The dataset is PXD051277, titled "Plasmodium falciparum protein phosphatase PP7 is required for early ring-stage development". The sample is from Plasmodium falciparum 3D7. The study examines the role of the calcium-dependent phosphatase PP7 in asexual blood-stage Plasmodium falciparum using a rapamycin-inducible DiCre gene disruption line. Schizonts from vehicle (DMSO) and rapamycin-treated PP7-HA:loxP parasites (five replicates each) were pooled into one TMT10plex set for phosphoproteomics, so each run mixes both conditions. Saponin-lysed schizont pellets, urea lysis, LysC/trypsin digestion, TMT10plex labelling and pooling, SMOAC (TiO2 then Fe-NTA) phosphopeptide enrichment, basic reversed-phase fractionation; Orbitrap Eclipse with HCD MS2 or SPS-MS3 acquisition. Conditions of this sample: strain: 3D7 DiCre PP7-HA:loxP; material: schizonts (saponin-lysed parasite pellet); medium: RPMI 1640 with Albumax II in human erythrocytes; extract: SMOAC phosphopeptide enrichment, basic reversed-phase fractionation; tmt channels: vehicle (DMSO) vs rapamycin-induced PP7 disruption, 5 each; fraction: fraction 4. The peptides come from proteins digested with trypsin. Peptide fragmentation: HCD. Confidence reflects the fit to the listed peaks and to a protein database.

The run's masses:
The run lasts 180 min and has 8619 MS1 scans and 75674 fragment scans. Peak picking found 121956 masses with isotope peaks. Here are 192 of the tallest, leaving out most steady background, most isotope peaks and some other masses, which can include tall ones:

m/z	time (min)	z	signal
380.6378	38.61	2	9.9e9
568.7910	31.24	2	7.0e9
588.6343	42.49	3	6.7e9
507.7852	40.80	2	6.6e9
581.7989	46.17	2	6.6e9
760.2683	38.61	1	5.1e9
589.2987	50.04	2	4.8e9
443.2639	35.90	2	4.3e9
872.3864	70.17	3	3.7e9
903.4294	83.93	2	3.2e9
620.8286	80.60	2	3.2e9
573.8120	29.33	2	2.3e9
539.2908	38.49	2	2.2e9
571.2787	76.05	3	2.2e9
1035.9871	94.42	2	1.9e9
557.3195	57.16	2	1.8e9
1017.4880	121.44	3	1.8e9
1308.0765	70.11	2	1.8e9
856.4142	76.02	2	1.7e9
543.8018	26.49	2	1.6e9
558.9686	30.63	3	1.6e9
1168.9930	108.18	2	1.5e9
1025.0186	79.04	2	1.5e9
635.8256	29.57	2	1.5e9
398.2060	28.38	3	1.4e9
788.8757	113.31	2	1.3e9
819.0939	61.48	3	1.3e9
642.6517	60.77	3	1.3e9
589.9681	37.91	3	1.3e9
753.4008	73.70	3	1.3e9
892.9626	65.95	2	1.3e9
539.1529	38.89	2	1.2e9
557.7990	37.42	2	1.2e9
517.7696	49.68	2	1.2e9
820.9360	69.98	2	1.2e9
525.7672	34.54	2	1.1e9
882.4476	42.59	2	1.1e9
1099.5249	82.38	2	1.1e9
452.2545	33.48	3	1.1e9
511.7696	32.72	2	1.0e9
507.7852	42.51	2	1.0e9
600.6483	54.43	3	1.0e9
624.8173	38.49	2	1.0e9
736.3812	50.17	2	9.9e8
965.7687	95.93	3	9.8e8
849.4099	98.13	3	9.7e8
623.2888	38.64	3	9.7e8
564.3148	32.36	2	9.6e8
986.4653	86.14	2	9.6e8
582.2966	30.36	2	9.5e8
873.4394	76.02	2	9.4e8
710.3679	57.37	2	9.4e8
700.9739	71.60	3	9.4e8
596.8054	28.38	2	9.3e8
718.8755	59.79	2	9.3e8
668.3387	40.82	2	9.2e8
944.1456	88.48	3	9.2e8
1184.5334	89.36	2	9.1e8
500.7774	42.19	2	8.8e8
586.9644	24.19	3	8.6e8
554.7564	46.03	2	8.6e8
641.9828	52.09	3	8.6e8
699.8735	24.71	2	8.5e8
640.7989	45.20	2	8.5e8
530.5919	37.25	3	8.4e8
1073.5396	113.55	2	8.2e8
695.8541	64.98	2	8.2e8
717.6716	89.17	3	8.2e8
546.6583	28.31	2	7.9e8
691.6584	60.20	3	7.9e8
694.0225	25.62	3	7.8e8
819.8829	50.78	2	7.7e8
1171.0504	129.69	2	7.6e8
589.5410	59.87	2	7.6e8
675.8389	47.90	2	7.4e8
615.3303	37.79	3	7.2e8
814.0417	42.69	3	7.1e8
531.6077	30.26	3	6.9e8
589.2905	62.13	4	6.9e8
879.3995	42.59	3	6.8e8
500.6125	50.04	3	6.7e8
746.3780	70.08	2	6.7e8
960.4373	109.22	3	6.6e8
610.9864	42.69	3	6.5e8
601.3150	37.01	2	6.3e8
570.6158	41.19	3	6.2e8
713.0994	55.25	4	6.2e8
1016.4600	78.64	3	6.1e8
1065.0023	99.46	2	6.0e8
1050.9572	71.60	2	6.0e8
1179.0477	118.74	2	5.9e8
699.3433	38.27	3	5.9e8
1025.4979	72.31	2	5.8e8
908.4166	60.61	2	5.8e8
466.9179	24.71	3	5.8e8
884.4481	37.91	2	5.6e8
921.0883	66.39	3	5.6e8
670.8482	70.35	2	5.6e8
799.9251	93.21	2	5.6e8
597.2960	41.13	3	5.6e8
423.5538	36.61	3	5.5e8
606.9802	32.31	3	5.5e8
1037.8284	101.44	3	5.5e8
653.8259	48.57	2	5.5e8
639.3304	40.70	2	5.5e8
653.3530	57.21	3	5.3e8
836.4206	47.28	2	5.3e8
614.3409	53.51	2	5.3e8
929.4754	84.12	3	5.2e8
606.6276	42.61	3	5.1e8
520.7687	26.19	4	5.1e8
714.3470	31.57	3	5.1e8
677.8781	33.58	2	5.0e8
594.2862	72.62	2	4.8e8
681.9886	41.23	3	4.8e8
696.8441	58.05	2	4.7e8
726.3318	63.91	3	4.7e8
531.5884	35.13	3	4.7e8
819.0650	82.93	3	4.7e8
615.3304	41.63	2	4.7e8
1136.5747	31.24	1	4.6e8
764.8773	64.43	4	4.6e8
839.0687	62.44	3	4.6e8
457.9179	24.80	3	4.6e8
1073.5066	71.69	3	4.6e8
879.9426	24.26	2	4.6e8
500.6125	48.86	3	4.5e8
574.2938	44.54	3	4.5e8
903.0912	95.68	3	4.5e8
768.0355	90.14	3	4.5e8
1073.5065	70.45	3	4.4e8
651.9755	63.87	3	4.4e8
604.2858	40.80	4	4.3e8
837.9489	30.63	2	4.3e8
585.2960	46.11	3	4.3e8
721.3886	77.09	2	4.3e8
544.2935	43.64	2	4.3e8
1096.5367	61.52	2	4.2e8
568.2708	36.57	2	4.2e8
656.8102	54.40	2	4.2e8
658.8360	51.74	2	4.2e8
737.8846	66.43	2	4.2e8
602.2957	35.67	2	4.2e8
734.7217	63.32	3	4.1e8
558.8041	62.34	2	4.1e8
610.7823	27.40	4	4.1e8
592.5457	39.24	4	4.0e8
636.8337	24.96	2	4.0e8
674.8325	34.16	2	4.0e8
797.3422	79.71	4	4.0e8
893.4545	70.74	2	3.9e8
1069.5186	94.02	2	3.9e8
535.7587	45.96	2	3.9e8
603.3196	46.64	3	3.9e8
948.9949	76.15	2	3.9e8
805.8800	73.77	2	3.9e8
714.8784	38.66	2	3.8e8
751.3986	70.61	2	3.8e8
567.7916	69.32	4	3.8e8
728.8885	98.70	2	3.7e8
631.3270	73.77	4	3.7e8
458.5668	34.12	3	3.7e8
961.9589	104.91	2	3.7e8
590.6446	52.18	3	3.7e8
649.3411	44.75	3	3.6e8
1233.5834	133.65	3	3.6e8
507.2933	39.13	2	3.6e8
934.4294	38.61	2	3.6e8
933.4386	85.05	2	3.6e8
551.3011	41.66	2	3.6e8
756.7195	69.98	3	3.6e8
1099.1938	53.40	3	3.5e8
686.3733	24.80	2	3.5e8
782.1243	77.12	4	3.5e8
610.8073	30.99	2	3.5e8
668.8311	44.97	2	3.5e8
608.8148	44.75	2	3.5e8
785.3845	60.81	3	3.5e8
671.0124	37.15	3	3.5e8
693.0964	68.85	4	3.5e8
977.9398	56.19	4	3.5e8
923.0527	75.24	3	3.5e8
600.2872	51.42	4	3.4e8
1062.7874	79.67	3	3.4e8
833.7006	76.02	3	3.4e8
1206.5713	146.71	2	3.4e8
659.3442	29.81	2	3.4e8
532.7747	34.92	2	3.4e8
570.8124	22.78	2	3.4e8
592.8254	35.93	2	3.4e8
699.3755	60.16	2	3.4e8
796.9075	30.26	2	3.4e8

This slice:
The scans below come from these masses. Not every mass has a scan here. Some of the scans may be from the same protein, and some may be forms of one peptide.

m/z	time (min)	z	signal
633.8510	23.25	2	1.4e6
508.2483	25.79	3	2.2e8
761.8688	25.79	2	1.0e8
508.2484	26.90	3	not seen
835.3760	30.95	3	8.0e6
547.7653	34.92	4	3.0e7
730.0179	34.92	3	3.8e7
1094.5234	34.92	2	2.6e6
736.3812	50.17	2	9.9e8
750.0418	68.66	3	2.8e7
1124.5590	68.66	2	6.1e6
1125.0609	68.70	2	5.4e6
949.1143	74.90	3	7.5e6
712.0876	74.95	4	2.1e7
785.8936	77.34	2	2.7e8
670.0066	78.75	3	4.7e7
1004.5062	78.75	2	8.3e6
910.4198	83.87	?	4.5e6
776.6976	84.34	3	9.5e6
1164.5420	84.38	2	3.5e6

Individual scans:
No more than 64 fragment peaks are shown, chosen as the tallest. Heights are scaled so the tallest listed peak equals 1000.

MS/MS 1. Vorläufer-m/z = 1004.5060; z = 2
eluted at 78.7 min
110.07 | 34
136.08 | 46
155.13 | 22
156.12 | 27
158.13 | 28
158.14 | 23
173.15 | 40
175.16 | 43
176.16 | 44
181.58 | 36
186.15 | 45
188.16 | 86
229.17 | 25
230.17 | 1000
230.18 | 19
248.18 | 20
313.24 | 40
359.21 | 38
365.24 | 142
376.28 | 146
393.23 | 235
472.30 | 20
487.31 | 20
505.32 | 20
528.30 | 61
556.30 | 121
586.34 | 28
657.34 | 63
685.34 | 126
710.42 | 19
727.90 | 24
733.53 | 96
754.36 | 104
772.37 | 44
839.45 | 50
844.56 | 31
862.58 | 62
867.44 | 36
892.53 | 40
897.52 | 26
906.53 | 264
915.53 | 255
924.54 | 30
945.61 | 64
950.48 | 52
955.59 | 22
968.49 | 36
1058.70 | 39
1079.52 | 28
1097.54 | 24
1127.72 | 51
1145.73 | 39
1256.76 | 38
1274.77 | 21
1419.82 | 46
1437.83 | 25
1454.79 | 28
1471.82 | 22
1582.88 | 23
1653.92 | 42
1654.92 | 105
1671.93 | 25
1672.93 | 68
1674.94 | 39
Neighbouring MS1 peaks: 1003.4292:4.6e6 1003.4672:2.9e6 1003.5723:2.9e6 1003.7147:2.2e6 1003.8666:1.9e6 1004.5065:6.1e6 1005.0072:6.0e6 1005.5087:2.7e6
Interpreted peaks:
y1 376.28
y2 733.53
y3 862.58
b1 393.23
b2 556.30
b3 685.34
y3-H2O 844.56
y4-H3PO4 945.61
y5-H3PO4 1058.70
b4-H3PO4 754.36
b5-H3PO4 867.44
a1 365.24
a2 528.30
a3 657.34
Y immonium 136.08
cleaved tag 230.17
Rank 1: (+229.16)-YYES(+79.97)IT(+79.97)EK(+229.16)K(+229.16)
Estimated probability: 0.99
Lower-ranked matches: none found
Source protein: Nucleoside transporter 2 (PF3D7_0824400, Q8IB78)

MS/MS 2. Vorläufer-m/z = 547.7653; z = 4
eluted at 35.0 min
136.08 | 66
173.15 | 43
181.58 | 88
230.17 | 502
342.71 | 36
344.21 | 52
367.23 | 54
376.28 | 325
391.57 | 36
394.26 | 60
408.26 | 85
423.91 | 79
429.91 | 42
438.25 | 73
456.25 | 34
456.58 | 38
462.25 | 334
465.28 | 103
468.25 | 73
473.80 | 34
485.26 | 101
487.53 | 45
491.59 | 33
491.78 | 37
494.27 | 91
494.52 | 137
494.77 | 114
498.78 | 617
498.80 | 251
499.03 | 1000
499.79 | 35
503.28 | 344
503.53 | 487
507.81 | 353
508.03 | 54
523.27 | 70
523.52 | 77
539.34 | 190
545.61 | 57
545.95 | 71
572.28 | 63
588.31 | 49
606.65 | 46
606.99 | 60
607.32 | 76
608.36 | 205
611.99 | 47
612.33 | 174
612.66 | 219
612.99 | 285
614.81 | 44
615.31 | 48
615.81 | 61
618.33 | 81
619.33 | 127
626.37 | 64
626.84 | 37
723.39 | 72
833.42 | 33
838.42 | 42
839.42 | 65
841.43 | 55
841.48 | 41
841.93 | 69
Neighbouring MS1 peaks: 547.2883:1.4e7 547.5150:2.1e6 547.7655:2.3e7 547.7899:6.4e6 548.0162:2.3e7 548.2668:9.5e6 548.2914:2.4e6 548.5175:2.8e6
Interpreted peaks:
y1 376.28
y2 539.34
b1 344.21
b3++ 408.26
b4++ 465.28
y3-H3PO4 608.36
y4-H3PO4 723.39
y5-H3PO4 838.42
b5-H3PO4++ 499.79
parent-H3PO4++++ 523.27
Y immonium 136.08
cleaved tag 230.17
parent-H3PO4++++ isotope 523.52
Rank 1: (+229.16)-NNK(+229.16)NS(+79.97)RDDS(+79.97)YK(+229.16)
Estimated probability: 0.99
Lower-ranked matches: none found
Source protein: Nucleoside transporter 2 (PF3D7_0824400, Q8IB78)

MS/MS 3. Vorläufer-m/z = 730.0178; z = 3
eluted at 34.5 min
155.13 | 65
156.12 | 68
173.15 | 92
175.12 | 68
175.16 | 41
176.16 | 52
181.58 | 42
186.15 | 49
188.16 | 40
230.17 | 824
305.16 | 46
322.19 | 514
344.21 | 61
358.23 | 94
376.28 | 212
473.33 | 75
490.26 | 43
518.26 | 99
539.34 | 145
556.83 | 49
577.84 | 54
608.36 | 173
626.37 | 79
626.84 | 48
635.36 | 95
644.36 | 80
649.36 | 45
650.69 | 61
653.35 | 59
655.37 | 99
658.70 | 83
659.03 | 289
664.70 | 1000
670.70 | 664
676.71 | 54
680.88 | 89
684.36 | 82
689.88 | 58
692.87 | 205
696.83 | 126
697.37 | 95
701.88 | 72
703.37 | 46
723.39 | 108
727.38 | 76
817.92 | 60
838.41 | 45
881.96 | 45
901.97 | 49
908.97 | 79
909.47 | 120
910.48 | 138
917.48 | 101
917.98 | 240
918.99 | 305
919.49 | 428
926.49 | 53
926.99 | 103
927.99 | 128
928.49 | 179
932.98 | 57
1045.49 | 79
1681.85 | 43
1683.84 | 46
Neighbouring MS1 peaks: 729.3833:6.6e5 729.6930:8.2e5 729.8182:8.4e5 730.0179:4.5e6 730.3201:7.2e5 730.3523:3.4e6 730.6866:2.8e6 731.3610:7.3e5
Same neutral mass as scan 2, at another charge. Recurring here: scan 2's b1, y1 and y2.
Interpreted peaks:
y1 376.28
y2 539.34
b1 344.21
y3-H3PO4 608.36
y4-H3PO4 723.39
y5-H3PO4 838.41
b6-H3PO4++ 577.84
b7-H3PO4++ 635.36
b8-H3PO4++ 692.87
parent-H3PO4+++ 697.37
cleaved tag 230.17
Rank 1: (+229.16)-NNK(+229.16)NS(+79.97)RDDS(+79.97)YK(+229.16)
Estimated probability: 0.99
Lower-ranked matches: none found
Source protein: Nucleoside transporter 2 (PF3D7_0824400, Q8IB78)

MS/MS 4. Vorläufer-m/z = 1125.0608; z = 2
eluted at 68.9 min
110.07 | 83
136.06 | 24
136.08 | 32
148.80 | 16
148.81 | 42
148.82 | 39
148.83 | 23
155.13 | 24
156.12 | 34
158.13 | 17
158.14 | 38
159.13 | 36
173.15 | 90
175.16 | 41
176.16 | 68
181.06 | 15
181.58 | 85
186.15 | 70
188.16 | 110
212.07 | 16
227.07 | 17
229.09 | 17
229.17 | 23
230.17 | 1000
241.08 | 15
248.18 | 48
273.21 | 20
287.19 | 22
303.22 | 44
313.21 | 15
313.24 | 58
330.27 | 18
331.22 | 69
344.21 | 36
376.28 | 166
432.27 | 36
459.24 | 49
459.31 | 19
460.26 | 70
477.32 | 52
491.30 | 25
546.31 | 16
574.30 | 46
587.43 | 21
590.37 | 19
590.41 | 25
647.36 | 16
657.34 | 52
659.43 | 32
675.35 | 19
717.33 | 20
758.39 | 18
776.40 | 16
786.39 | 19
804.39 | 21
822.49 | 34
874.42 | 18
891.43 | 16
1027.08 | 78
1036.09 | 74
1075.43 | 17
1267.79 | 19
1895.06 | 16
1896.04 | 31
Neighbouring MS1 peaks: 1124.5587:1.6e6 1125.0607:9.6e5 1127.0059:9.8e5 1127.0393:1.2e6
Interpreted peaks:
y1 376.28
y2 477.32
y3 590.41
b1 331.22
b2 460.26
b3 574.30
b4 675.35
b5 804.39
y2-H2O 459.31
y4-H3PO4 659.43
y5-H3PO4 822.49
y6-H3PO4++ 590.37
b4-H2O 657.34
b5-H2O 786.39
a1 303.22
a2 432.27
a3 546.31
a4 647.36
a5 776.40
Y immonium 136.08
cleaved tag 230.17
Rank 1: (+229.16)-TENTES(+79.97)K(+229.16)YS(+79.97)LTK(+229.16) at M+1
Estimated probability: 0.90
Lower-ranked matches: (+229.16)-TENTESK(+229.16)Y(+79.97)S(+79.97)LTK(+229.16) at M+1, 0.05
The peaks do not settle the modification site.
Source protein: Nucleoside transporter 2 (PF3D7_0824400, Q8IB78)

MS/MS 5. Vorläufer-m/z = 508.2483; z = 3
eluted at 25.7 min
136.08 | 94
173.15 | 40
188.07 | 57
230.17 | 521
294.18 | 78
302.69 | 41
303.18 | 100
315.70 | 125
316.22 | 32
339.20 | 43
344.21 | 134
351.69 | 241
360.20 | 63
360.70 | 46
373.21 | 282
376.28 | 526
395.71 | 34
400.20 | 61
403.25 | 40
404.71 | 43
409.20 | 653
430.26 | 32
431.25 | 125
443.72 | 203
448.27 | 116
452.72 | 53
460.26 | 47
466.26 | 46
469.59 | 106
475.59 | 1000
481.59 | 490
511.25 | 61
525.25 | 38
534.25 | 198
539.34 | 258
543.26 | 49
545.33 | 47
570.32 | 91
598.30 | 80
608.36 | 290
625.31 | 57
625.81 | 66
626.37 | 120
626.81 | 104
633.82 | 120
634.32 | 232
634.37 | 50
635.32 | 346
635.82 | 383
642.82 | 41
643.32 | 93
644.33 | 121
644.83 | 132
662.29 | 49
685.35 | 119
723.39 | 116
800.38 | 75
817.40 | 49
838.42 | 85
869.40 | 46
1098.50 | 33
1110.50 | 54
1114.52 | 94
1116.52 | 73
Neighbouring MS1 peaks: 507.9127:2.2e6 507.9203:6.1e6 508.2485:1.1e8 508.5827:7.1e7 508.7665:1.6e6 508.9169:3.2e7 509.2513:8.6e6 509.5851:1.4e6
Relative to scan 3, this peptide measures about 665.31 Da lighter. Shared peaks include that scan's b1, y1 and y2.
Interpreted peaks:
y1 376.28
y2 539.34
b1 344.21
b2 431.25
b3++ 294.18
b4++ 351.69
b5 817.40
b5++ 409.20
y3-H3PO4 608.36
y4-H3PO4 723.39
y5-H3PO4 838.42
b3-NH3 570.32
b4-NH3 685.35
b5-NH3 800.38
b5-H2O++ 400.20
b6-H3PO4++ 443.72
b7-H3PO4++ 525.25
a1 316.22
a2 403.25
parent-H3PO4+++ 475.59
Y immonium 136.08
cleaved tag 230.17
Rank 1: (+229.16)-NSRDDS(+79.97)YK(+229.16)
Estimated probability: 0.99
Lower-ranked matches: none found
Source protein: Nucleoside transporter 2 (PF3D7_0824400, Q8IB78)

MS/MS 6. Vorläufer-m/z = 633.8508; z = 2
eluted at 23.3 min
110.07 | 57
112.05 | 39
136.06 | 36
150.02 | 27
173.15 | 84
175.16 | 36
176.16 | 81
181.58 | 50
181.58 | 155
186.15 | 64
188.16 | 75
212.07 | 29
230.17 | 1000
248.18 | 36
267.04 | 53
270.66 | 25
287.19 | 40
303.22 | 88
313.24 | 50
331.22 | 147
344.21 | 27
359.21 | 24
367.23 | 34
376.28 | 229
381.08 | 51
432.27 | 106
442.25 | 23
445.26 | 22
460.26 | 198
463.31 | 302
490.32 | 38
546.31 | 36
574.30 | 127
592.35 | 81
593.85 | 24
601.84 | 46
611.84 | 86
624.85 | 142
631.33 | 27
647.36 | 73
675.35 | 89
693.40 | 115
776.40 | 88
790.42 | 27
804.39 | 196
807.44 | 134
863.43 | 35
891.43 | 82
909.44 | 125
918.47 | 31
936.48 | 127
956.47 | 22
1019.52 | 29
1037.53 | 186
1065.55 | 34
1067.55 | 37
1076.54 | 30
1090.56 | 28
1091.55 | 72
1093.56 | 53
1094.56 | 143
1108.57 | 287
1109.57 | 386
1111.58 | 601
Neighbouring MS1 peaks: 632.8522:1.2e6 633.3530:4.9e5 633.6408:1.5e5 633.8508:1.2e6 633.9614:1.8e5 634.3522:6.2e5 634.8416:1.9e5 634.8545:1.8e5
Interpreted peaks:
y1 376.28
y2 463.31
y3 592.35
y4 693.40
y5 807.44
y6 936.48
b1 331.22
b2 460.26
b3 574.30
b4 675.35
b5 804.39
b6 891.43
y5-NH3 790.42
y6-H2O 918.47
b2-H2O 442.25
a1 303.22
a2 432.27
a3 546.31
a4 647.36
a5 776.40
a6 863.43
parent-H2O++ 624.85
cleaved tag 230.17
Rank 1: (+229.16)-TENTESK(+229.16)
Estimated probability: 0.99
Lower-ranked matches: none found
Source protein: Nucleoside transporter 2 (PF3D7_0824400, Q8IB78)

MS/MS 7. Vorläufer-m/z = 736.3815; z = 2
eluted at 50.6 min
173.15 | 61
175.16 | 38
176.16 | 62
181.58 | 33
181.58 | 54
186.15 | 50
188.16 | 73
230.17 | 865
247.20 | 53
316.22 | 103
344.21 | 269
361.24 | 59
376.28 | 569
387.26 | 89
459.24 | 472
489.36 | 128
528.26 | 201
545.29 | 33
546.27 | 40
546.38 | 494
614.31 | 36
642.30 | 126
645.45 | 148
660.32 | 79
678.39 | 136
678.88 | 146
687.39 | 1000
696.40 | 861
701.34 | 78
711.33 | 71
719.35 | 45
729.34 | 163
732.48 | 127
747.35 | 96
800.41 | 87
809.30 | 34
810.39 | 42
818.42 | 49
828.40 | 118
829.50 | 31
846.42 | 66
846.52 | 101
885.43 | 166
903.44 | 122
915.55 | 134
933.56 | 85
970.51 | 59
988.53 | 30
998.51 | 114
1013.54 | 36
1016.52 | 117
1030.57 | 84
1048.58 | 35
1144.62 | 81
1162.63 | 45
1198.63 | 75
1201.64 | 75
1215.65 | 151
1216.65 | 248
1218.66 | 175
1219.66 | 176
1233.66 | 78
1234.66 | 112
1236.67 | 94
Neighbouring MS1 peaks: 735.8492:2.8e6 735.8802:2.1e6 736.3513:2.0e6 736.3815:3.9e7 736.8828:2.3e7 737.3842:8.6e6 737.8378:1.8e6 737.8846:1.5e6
Interpreted peaks:
y1 376.28
y2 489.36
y3 546.38
y4 645.45
y5 732.48
y6 846.52
b1 344.21
b2 459.24
y6-NH3 829.50
y7-H3PO4 915.55
y8-H3PO4 1030.57
b3-H3PO4 528.26
b4-H3PO4 642.30
b5-H3PO4 729.34
b5-H2O 809.30
b6-H3PO4 828.40
b7-H3PO4 885.43
b8-H3PO4 998.51
a1 316.22
parent-H3PO4++ 687.39
cleaved tag 230.17
Rank 1: (+229.16)-NDS(+79.97)NSVGIK(+229.16)
Estimated probability: 0.98
Lower-ranked matches: none found
Source protein: Nucleoside transporter 2 (PF3D7_0824400, Q8IB78)

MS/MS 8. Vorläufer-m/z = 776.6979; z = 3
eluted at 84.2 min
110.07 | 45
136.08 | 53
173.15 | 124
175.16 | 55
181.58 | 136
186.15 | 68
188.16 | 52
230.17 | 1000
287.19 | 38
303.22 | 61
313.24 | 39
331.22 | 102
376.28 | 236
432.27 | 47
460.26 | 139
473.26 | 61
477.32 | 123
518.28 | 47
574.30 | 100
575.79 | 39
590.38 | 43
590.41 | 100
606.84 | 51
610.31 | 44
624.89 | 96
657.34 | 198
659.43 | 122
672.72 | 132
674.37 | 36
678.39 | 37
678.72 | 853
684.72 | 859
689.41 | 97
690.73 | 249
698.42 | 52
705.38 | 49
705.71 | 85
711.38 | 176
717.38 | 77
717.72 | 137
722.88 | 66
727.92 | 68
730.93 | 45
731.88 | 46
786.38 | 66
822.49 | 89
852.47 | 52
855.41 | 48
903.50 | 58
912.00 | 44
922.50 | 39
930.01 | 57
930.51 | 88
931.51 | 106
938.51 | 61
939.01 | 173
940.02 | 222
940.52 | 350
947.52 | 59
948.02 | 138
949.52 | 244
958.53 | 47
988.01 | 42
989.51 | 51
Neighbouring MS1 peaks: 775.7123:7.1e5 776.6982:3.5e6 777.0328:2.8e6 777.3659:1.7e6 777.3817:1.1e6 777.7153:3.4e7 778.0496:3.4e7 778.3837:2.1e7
Compared with scan 6, the neutral mass is about 1061.38 Da heavier. The peaks in common include that scan's b1, b2, b3 and y1.
Interpreted peaks:
y1 376.28
y2 477.32
y3 590.41
b1 331.22
b2 460.26
b3 574.30
y3-NH3++ 287.19
y4-H3PO4 659.43
y5-H3PO4 822.49
y6-H3PO4++ 590.38
b4-H3PO4 657.34
b5-H3PO4 786.38
a1 303.22
a2 432.27
Y immonium 136.08
cleaved tag 230.17
Rank 1: (+229.16)-TENT(+79.97)ES(+79.97)K(+229.16)YS(+79.97)LTK(+229.16)
Estimated probability: 0.99
Lower-ranked matches: none found
Source protein: Nucleoside transporter 2 (PF3D7_0824400, Q8IB78)

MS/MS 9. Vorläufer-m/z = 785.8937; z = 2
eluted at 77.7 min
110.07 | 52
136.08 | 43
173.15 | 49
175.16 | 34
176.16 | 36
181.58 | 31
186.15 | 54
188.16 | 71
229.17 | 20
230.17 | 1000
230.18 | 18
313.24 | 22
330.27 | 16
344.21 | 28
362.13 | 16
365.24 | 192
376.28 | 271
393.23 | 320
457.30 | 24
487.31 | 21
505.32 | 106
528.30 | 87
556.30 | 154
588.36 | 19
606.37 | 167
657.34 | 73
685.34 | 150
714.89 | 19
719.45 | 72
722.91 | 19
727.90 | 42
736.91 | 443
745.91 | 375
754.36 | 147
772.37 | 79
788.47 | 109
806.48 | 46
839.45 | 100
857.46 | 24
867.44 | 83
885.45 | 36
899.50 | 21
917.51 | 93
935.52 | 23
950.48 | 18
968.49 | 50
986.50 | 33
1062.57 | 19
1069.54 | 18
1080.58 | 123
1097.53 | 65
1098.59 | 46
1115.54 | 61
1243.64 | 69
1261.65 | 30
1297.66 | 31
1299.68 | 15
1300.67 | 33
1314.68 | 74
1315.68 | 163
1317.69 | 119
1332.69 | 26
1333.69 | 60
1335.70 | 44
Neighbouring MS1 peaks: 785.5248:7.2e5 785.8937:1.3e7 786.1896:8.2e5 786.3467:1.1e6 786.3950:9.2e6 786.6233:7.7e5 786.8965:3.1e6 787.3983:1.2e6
Against scan 1, the neutral mass is about 437.22 Da lighter. Shared peaks include scan 1's b1, b2, b3 and y1.
Interpreted peaks:
y1 376.28
y2 505.32
y3 606.37
y4 719.45
b1 393.23
b2 556.30
b3 685.34
y2-H2O 487.31
y3-H2O 588.36
y5-H3PO4 788.47
y6-H3PO4 917.51
y7-H3PO4 1080.58
b4-H3PO4 754.36
b5-H3PO4 867.44
b6-H3PO4 968.49
b7-H3PO4 1097.53
a1 365.24
a2 528.30
a3 657.34
parent-H3PO4++ 736.91
Y immonium 136.08
cleaved tag 230.17
Rank 1: (+229.16)-YYES(+79.97)ITEK(+229.16)
Estimated probability: 0.95
Lower-ranked matches: none found
Source protein: Nucleoside transporter 2 (PF3D7_0824400, Q8IB78)

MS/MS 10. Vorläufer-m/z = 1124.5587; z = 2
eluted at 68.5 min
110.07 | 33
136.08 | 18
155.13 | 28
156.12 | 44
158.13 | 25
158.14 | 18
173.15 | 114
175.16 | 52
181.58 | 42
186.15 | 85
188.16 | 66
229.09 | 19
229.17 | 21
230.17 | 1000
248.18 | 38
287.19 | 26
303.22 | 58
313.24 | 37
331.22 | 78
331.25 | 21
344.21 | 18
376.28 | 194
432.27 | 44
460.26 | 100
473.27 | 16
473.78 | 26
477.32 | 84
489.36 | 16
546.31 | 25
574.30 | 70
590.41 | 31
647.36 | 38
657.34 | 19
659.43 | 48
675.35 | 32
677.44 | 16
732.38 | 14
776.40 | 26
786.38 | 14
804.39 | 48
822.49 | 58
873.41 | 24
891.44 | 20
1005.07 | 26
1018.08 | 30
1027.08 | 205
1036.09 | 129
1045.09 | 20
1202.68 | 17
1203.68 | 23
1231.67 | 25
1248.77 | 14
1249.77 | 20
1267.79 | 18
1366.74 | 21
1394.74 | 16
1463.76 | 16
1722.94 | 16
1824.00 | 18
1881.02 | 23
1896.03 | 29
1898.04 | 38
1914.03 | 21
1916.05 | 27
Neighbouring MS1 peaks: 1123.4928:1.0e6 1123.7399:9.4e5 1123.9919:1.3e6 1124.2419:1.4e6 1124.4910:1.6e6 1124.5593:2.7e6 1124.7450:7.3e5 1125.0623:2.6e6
Compared with scan 8, this peptide measures about 79.97 Da lighter. Shared peaks include scan 8's b1, b2, b3, y1, y2 and y3.
Interpreted peaks:
y1 376.28
y2 477.32
y3 590.41
b1 331.22
b2 460.26
b3 574.30
b4 675.35
b5 804.39
y4-H3PO4 659.43
y5-H3PO4 822.49
b4-H2O 657.34
b5-H2O 786.38
b6-H3PO4 873.41
a1 303.22
a2 432.27
a3 546.31
a4 647.36
a5 776.40
Y immonium 136.08
cleaved tag 230.17
Rank 1: (+229.16)-TENTES(+79.97)K(+229.16)YS(+79.97)LTK(+229.16)
Estimated probability: 0.85
Lower-ranked matches: (+229.16)-TENTES(+79.97)K(+229.16)Y(+79.97)SLTK(+229.16), 0.10
The peaks do not settle the modification site.
Source protein: Nucleoside transporter 2 (PF3D7_0824400, Q8IB78)

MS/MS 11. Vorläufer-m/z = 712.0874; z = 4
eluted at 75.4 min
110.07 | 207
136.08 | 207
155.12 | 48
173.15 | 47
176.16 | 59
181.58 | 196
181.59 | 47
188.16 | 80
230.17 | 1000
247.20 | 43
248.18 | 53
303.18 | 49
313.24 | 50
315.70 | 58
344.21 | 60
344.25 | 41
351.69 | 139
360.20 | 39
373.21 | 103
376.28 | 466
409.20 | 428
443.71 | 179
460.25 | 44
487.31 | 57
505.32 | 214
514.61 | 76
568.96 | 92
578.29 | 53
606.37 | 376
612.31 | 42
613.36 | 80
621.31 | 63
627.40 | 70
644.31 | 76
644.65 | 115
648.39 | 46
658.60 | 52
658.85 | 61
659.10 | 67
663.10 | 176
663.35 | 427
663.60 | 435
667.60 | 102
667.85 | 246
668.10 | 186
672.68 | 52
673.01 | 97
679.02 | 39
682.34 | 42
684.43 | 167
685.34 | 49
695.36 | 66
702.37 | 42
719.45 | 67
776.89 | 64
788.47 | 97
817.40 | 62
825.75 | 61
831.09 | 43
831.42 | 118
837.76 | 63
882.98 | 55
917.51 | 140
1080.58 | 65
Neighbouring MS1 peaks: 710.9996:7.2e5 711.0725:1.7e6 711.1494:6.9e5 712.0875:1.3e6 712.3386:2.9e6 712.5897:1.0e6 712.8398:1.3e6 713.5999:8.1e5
Against scan 9, this peptide measures about 1274.55 Da heavier. Recurring here: that scan's y1, y2, y3 and y4.
Interpreted peaks:
y1 376.28
y2 505.32
y3 606.37
y4 719.45
b1 344.21
b4 702.37
b4++ 351.69
b5 817.40
b5++ 409.20
y2-H2O 487.31
y5-H3PO4 788.47
y6-H3PO4 917.51
y7-H3PO4 1080.58
b4-NH3 685.34
b6-H3PO4++ 443.71
Y immonium 136.08
cleaved tag 230.17
Rank 1: (+229.16)-NSRDDS(+79.97)YK(+229.16)YYES(+79.97)ITEK(+229.16)
Estimated probability: 0.85
Lower-ranked matches: (+229.16)-NSRDDSY(+79.97)K(+229.16)YYES(+79.97)ITEK(+229.16), 0.05
The peaks do not settle the modification site.
Source protein: Nucleoside transporter 2 (PF3D7_0824400, Q8IB78)

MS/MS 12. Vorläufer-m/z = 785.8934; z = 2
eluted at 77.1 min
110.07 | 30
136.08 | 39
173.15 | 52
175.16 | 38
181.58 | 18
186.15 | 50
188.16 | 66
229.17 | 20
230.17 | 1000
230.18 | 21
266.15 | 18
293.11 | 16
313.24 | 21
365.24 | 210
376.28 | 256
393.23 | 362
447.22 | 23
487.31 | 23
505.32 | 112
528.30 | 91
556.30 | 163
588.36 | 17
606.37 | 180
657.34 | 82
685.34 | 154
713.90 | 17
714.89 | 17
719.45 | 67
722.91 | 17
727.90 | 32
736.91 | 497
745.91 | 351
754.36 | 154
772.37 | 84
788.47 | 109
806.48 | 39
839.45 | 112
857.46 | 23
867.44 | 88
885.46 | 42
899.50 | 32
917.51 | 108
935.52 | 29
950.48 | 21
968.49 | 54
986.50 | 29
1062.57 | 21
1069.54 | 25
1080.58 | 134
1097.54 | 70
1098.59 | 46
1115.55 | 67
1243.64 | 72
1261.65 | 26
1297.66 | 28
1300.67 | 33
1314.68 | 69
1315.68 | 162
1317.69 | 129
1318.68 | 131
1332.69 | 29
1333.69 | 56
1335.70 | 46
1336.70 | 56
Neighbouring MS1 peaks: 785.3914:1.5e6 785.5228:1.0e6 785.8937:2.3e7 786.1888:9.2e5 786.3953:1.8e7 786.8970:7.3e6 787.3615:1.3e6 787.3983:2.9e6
The same precursor as scan 9. The peaks in common include that scan's b1, b2, b3, y1, y2, y3 and y4.
Interpreted peaks:
y1 376.28
y2 505.32
y3 606.37
y4 719.45
b1 393.23
b2 556.30
b3 685.34
y2-H2O 487.31
y3-H2O 588.36
y5-H3PO4 788.47
y6-H3PO4 917.51
y7-H3PO4 1080.58
b4-H3PO4 754.36
b5-H3PO4 867.44
b6-H3PO4 968.49
b7-H3PO4 1097.54
a1 365.24
a2 528.30
a3 657.34
parent-H3PO4++ 736.91
int(YE) 293.11
Y immonium 136.08
cleaved tag 230.17
Rank 1: (+229.16)-YYES(+79.97)ITEK(+229.16)
Estimated probability: 0.95
Lower-ranked matches: (+229.16)-YYESIT(+79.97)EK(+229.16), 0.05
The peaks do not settle the modification site.
Source protein: Nucleoside transporter 2 (PF3D7_0824400, Q8IB78)

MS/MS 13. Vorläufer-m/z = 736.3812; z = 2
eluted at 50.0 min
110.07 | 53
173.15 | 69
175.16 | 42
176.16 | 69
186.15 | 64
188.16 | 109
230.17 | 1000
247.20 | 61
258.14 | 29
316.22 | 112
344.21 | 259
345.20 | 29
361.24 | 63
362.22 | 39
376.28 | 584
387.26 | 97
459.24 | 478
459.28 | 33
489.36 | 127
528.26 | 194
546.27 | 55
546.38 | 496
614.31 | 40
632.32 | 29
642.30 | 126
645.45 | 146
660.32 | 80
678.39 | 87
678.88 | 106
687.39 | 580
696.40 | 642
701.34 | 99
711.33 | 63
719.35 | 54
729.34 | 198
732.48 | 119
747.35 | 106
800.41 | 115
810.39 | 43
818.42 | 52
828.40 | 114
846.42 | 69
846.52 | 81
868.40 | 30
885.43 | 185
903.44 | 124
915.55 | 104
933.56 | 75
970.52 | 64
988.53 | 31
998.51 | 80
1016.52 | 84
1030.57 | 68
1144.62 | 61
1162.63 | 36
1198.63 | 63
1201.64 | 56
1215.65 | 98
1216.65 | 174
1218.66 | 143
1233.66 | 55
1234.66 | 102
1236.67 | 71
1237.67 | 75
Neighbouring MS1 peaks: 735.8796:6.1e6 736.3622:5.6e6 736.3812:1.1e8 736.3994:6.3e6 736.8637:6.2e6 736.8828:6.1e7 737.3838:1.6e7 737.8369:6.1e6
The same precursor as scan 7. Shared peaks include that scan's b1, b2, y1, y2, y3, y4, y5 and y6.
Interpreted peaks:
y1 376.28
y2 489.36
y3 546.38
y4 645.45
y5 732.48
y6 846.52
b1 344.21
b2 459.24
y7-H3PO4 915.55
y8-H3PO4 1030.57
b3-H3PO4 528.26
b4-H3PO4 642.30
b5-H3PO4 729.34
b6-H3PO4 828.40
b7-H3PO4 885.43
b8-H3PO4 998.51
a1 316.22
parent-H3PO4++ 687.39
cleaved tag 230.17
Rank 1: (+229.16)-NDS(+79.97)NSVGIK(+229.16)
Estimated probability: 0.70
Lower-ranked matches: (+229.16)-NDSNS(+79.97)VGIK(+229.16), 0.25
The peaks do not settle the modification site.
Source protein: Nucleoside transporter 2 (PF3D7_0824400, Q8IB78)

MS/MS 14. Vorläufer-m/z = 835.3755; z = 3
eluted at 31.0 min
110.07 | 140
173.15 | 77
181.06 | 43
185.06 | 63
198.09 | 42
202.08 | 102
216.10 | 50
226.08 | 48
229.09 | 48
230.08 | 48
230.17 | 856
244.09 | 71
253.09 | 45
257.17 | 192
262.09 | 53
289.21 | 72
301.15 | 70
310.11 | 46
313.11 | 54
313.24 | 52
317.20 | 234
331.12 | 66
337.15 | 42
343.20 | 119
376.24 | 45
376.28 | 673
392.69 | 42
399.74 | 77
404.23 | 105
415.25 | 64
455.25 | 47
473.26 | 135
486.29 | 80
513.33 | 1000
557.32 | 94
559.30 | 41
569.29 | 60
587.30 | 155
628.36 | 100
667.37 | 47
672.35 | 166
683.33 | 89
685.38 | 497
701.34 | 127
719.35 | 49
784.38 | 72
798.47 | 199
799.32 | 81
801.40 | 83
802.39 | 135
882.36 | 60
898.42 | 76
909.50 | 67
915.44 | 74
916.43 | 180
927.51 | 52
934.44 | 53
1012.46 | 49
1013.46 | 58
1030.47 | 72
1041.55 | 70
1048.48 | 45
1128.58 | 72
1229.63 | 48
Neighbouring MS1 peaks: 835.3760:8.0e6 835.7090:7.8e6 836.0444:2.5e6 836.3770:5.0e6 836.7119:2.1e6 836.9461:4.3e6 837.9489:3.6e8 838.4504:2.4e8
Interpreted peaks:
y1 376.28
y2 513.33
y2++ 257.17
y3 628.36
y4 685.38
y4++ 343.20
y5 798.47
y5++ 399.74
y6 927.51
y7 1041.55
y8 1128.58
y9 1229.63
b1 317.20
b2 404.23
b5 799.32
y4-H2O 667.37
y6-H2O 909.50
y6-H2O++ 455.25
b3-H3PO4 473.26
b4-H3PO4 587.30
b5-H3PO4 701.34
b6-H3PO4 802.39
b6-H2O 882.36
b7-H3PO4 916.43
b8-H3PO4 1030.47
a1 289.21
a2 376.24
int(NT-H2O) 198.09
int(SN) 202.08
int(NT) 216.10
int(NE-H2O) 226.08
int(NN) 229.09
int(NE) 244.09
int(DH) 253.09
int(NM(+15.99)) 262.09
int(GDH) 310.11
int(SNE-H2O) 313.11
int(SNE) 331.12
H immonium 110.07
cleaved tag 230.17
Rank 1: (+229.16)-SSS(+79.97)NNTNNM(+15.99)TSNEIGDHK(+229.16)
Estimated probability: 0.95
Lower-ranked matches: none found
Source protein: Nucleoside transporter 2 (PF3D7_0824400, Q8IB78)

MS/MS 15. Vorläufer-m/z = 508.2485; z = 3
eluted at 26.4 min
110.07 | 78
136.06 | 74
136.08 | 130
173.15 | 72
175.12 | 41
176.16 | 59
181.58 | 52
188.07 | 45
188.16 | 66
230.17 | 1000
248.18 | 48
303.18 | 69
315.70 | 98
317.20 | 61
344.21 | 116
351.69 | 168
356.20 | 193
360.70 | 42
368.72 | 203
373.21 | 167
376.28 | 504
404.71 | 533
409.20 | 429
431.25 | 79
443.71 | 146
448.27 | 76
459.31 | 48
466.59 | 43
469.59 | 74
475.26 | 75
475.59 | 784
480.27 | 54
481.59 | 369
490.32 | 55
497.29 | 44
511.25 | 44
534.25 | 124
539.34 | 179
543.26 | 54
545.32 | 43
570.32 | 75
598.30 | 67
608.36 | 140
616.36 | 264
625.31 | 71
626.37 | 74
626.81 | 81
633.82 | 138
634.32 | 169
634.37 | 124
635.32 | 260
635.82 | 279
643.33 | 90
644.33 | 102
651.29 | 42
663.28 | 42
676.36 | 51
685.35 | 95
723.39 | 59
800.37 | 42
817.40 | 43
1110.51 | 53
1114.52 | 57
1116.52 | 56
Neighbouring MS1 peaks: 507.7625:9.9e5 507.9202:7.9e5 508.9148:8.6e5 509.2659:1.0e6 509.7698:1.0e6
Same precursor as scan 5. Recurring here: that scan's b1, b2, b4++, b5, b5++, y1 and y2.
Interpreted peaks:
y1 376.28
y2 539.34
b1 344.21
b2 431.25
b4++ 351.69
b5 817.40
b5++ 409.20
y3-H3PO4 608.36
y4-H3PO4 723.39
b3-NH3 570.32
b4-NH3 685.35
b5-NH3 800.37
b6-H3PO4++ 443.71
parent-H3PO4+++ 475.59
Y immonium 136.08
cleaved tag 230.17
Rank 1: (+229.16)-NSRDDS(+79.97)YK(+229.16)
Estimated probability: 0.99
Lower-ranked matches: none found
Source protein: Nucleoside transporter 2 (PF3D7_0824400, Q8IB78)

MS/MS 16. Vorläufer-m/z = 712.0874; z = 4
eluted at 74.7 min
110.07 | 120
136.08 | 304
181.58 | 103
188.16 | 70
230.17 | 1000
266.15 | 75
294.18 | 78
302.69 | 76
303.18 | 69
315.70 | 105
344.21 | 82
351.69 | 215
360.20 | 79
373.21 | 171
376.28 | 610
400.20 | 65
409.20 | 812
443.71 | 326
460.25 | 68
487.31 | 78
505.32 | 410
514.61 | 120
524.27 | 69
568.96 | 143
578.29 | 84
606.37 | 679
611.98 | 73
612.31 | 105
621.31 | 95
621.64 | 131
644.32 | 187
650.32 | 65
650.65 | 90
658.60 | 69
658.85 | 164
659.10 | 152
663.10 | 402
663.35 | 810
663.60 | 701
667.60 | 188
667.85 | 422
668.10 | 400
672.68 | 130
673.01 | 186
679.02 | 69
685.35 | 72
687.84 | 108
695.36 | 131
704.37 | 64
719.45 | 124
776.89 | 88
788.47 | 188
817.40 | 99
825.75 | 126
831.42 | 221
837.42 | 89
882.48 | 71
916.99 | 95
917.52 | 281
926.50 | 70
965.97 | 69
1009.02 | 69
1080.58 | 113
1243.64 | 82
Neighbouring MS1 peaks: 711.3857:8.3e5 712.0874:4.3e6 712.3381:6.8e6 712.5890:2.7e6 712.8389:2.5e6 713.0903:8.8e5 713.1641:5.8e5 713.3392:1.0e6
The same precursor as scan 11. Recurring here: that scan's b1, b4++, b5, b5++, y1, y2, y3 and y4.
Interpreted peaks:
y1 376.28
y2 505.32
y3 606.37
y4 719.45
b1 344.21
b3++ 294.18
b4++ 351.69
b5 817.40
b5++ 409.20
y2-H2O 487.31
y5-H3PO4 788.47
y6-H3PO4 917.52
y7-H3PO4 1080.58
y8-H3PO4 1243.64
y10-H3PO4++ 882.48
b4-NH3 685.35
b5-H2O++ 400.20
b6-H3PO4++ 443.71
Y immonium 136.08
cleaved tag 230.17
Rank 1: (+229.16)-NSRDDS(+79.97)YK(+229.16)YYES(+79.97)ITEK(+229.16)
Estimated probability: 0.95
Lower-ranked matches: none found
Source protein: Nucleoside transporter 2 (PF3D7_0824400, Q8IB78)

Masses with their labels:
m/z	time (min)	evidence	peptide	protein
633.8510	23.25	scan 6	(+229.16)-TENTESK(+229.16)	Nucleoside transporter 2 (Q8IB78)
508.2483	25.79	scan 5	(+229.16)-NSRDDS(+79.97)YK(+229.16)	Nucleoside transporter 2 (Q8IB78)
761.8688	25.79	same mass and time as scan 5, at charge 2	(+229.16)-NSRDDS(+79.97)YK(+229.16)	Nucleoside transporter 2 (Q8IB78)
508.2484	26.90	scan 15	(+229.16)-NSRDDS(+79.97)YK(+229.16)	Nucleoside transporter 2 (Q8IB78)
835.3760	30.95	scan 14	(+229.16)-SSS(+79.97)NNTNNM(+15.99)TSNEIGDHK(+229.16)	Nucleoside transporter 2 (Q8IB78)
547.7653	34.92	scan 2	(+229.16)-NNK(+229.16)NS(+79.97)RDDS(+79.97)YK(+229.16)	Nucleoside transporter 2 (Q8IB78)
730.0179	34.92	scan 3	(+229.16)-NNK(+229.16)NS(+79.97)RDDS(+79.97)YK(+229.16)	Nucleoside transporter 2 (Q8IB78)
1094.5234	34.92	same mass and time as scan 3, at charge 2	(+229.16)-NNK(+229.16)NS(+79.97)RDDS(+79.97)YK(+229.16)	Nucleoside transporter 2 (Q8IB78)
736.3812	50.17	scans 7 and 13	(+229.16)-NDS(+79.97)NSVGIK(+229.16)	Nucleoside transporter 2 (Q8IB78)
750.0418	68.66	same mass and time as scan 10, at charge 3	(+229.16)-TENTES(+79.97)K(+229.16)YS(+79.97)LTK(+229.16) (site uncertain)	Nucleoside transporter 2 (Q8IB78)
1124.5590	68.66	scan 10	(+229.16)-TENTES(+79.97)K(+229.16)YS(+79.97)LTK(+229.16) (site uncertain)	Nucleoside transporter 2 (Q8IB78)
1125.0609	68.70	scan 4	(+229.16)-TENTES(+79.97)K(+229.16)YS(+79.97)LTK(+229.16) at M+1 (site uncertain)	Nucleoside transporter 2 (Q8IB78)
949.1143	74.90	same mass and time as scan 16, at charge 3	(+229.16)-NSRDDS(+79.97)YK(+229.16)YYES(+79.97)ITEK(+229.16)	Nucleoside transporter 2 (Q8IB78)
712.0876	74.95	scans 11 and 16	(+229.16)-NSRDDS(+79.97)YK(+229.16)YYES(+79.97)ITEK(+229.16)	Nucleoside transporter 2 (Q8IB78)
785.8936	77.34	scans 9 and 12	(+229.16)-YYES(+79.97)ITEK(+229.16)	Nucleoside transporter 2 (Q8IB78)
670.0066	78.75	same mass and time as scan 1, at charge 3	(+229.16)-YYES(+79.97)IT(+79.97)EK(+229.16)K(+229.16)	Nucleoside transporter 2 (Q8IB78)
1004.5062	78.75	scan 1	(+229.16)-YYES(+79.97)IT(+79.97)EK(+229.16)K(+229.16)	Nucleoside transporter 2 (Q8IB78)
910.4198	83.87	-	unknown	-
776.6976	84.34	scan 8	(+229.16)-TENT(+79.97)ES(+79.97)K(+229.16)YS(+79.97)LTK(+229.16)	Nucleoside transporter 2 (Q8IB78)
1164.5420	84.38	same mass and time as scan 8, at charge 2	(+229.16)-TENT(+79.97)ES(+79.97)K(+229.16)YS(+79.97)LTK(+229.16)	Nucleoside transporter 2 (Q8IB78)

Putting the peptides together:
- Scans 1, 2, 3, 4, 5, 6, 7, 8, 9, 10, 11, 12, 13, 14, 15 and 16: 9 peptides of Nucleoside transporter 2 (PF3D7_0824400, Q8IB78). These scans cover residues 272-291 and 310-348 of its 585 residues.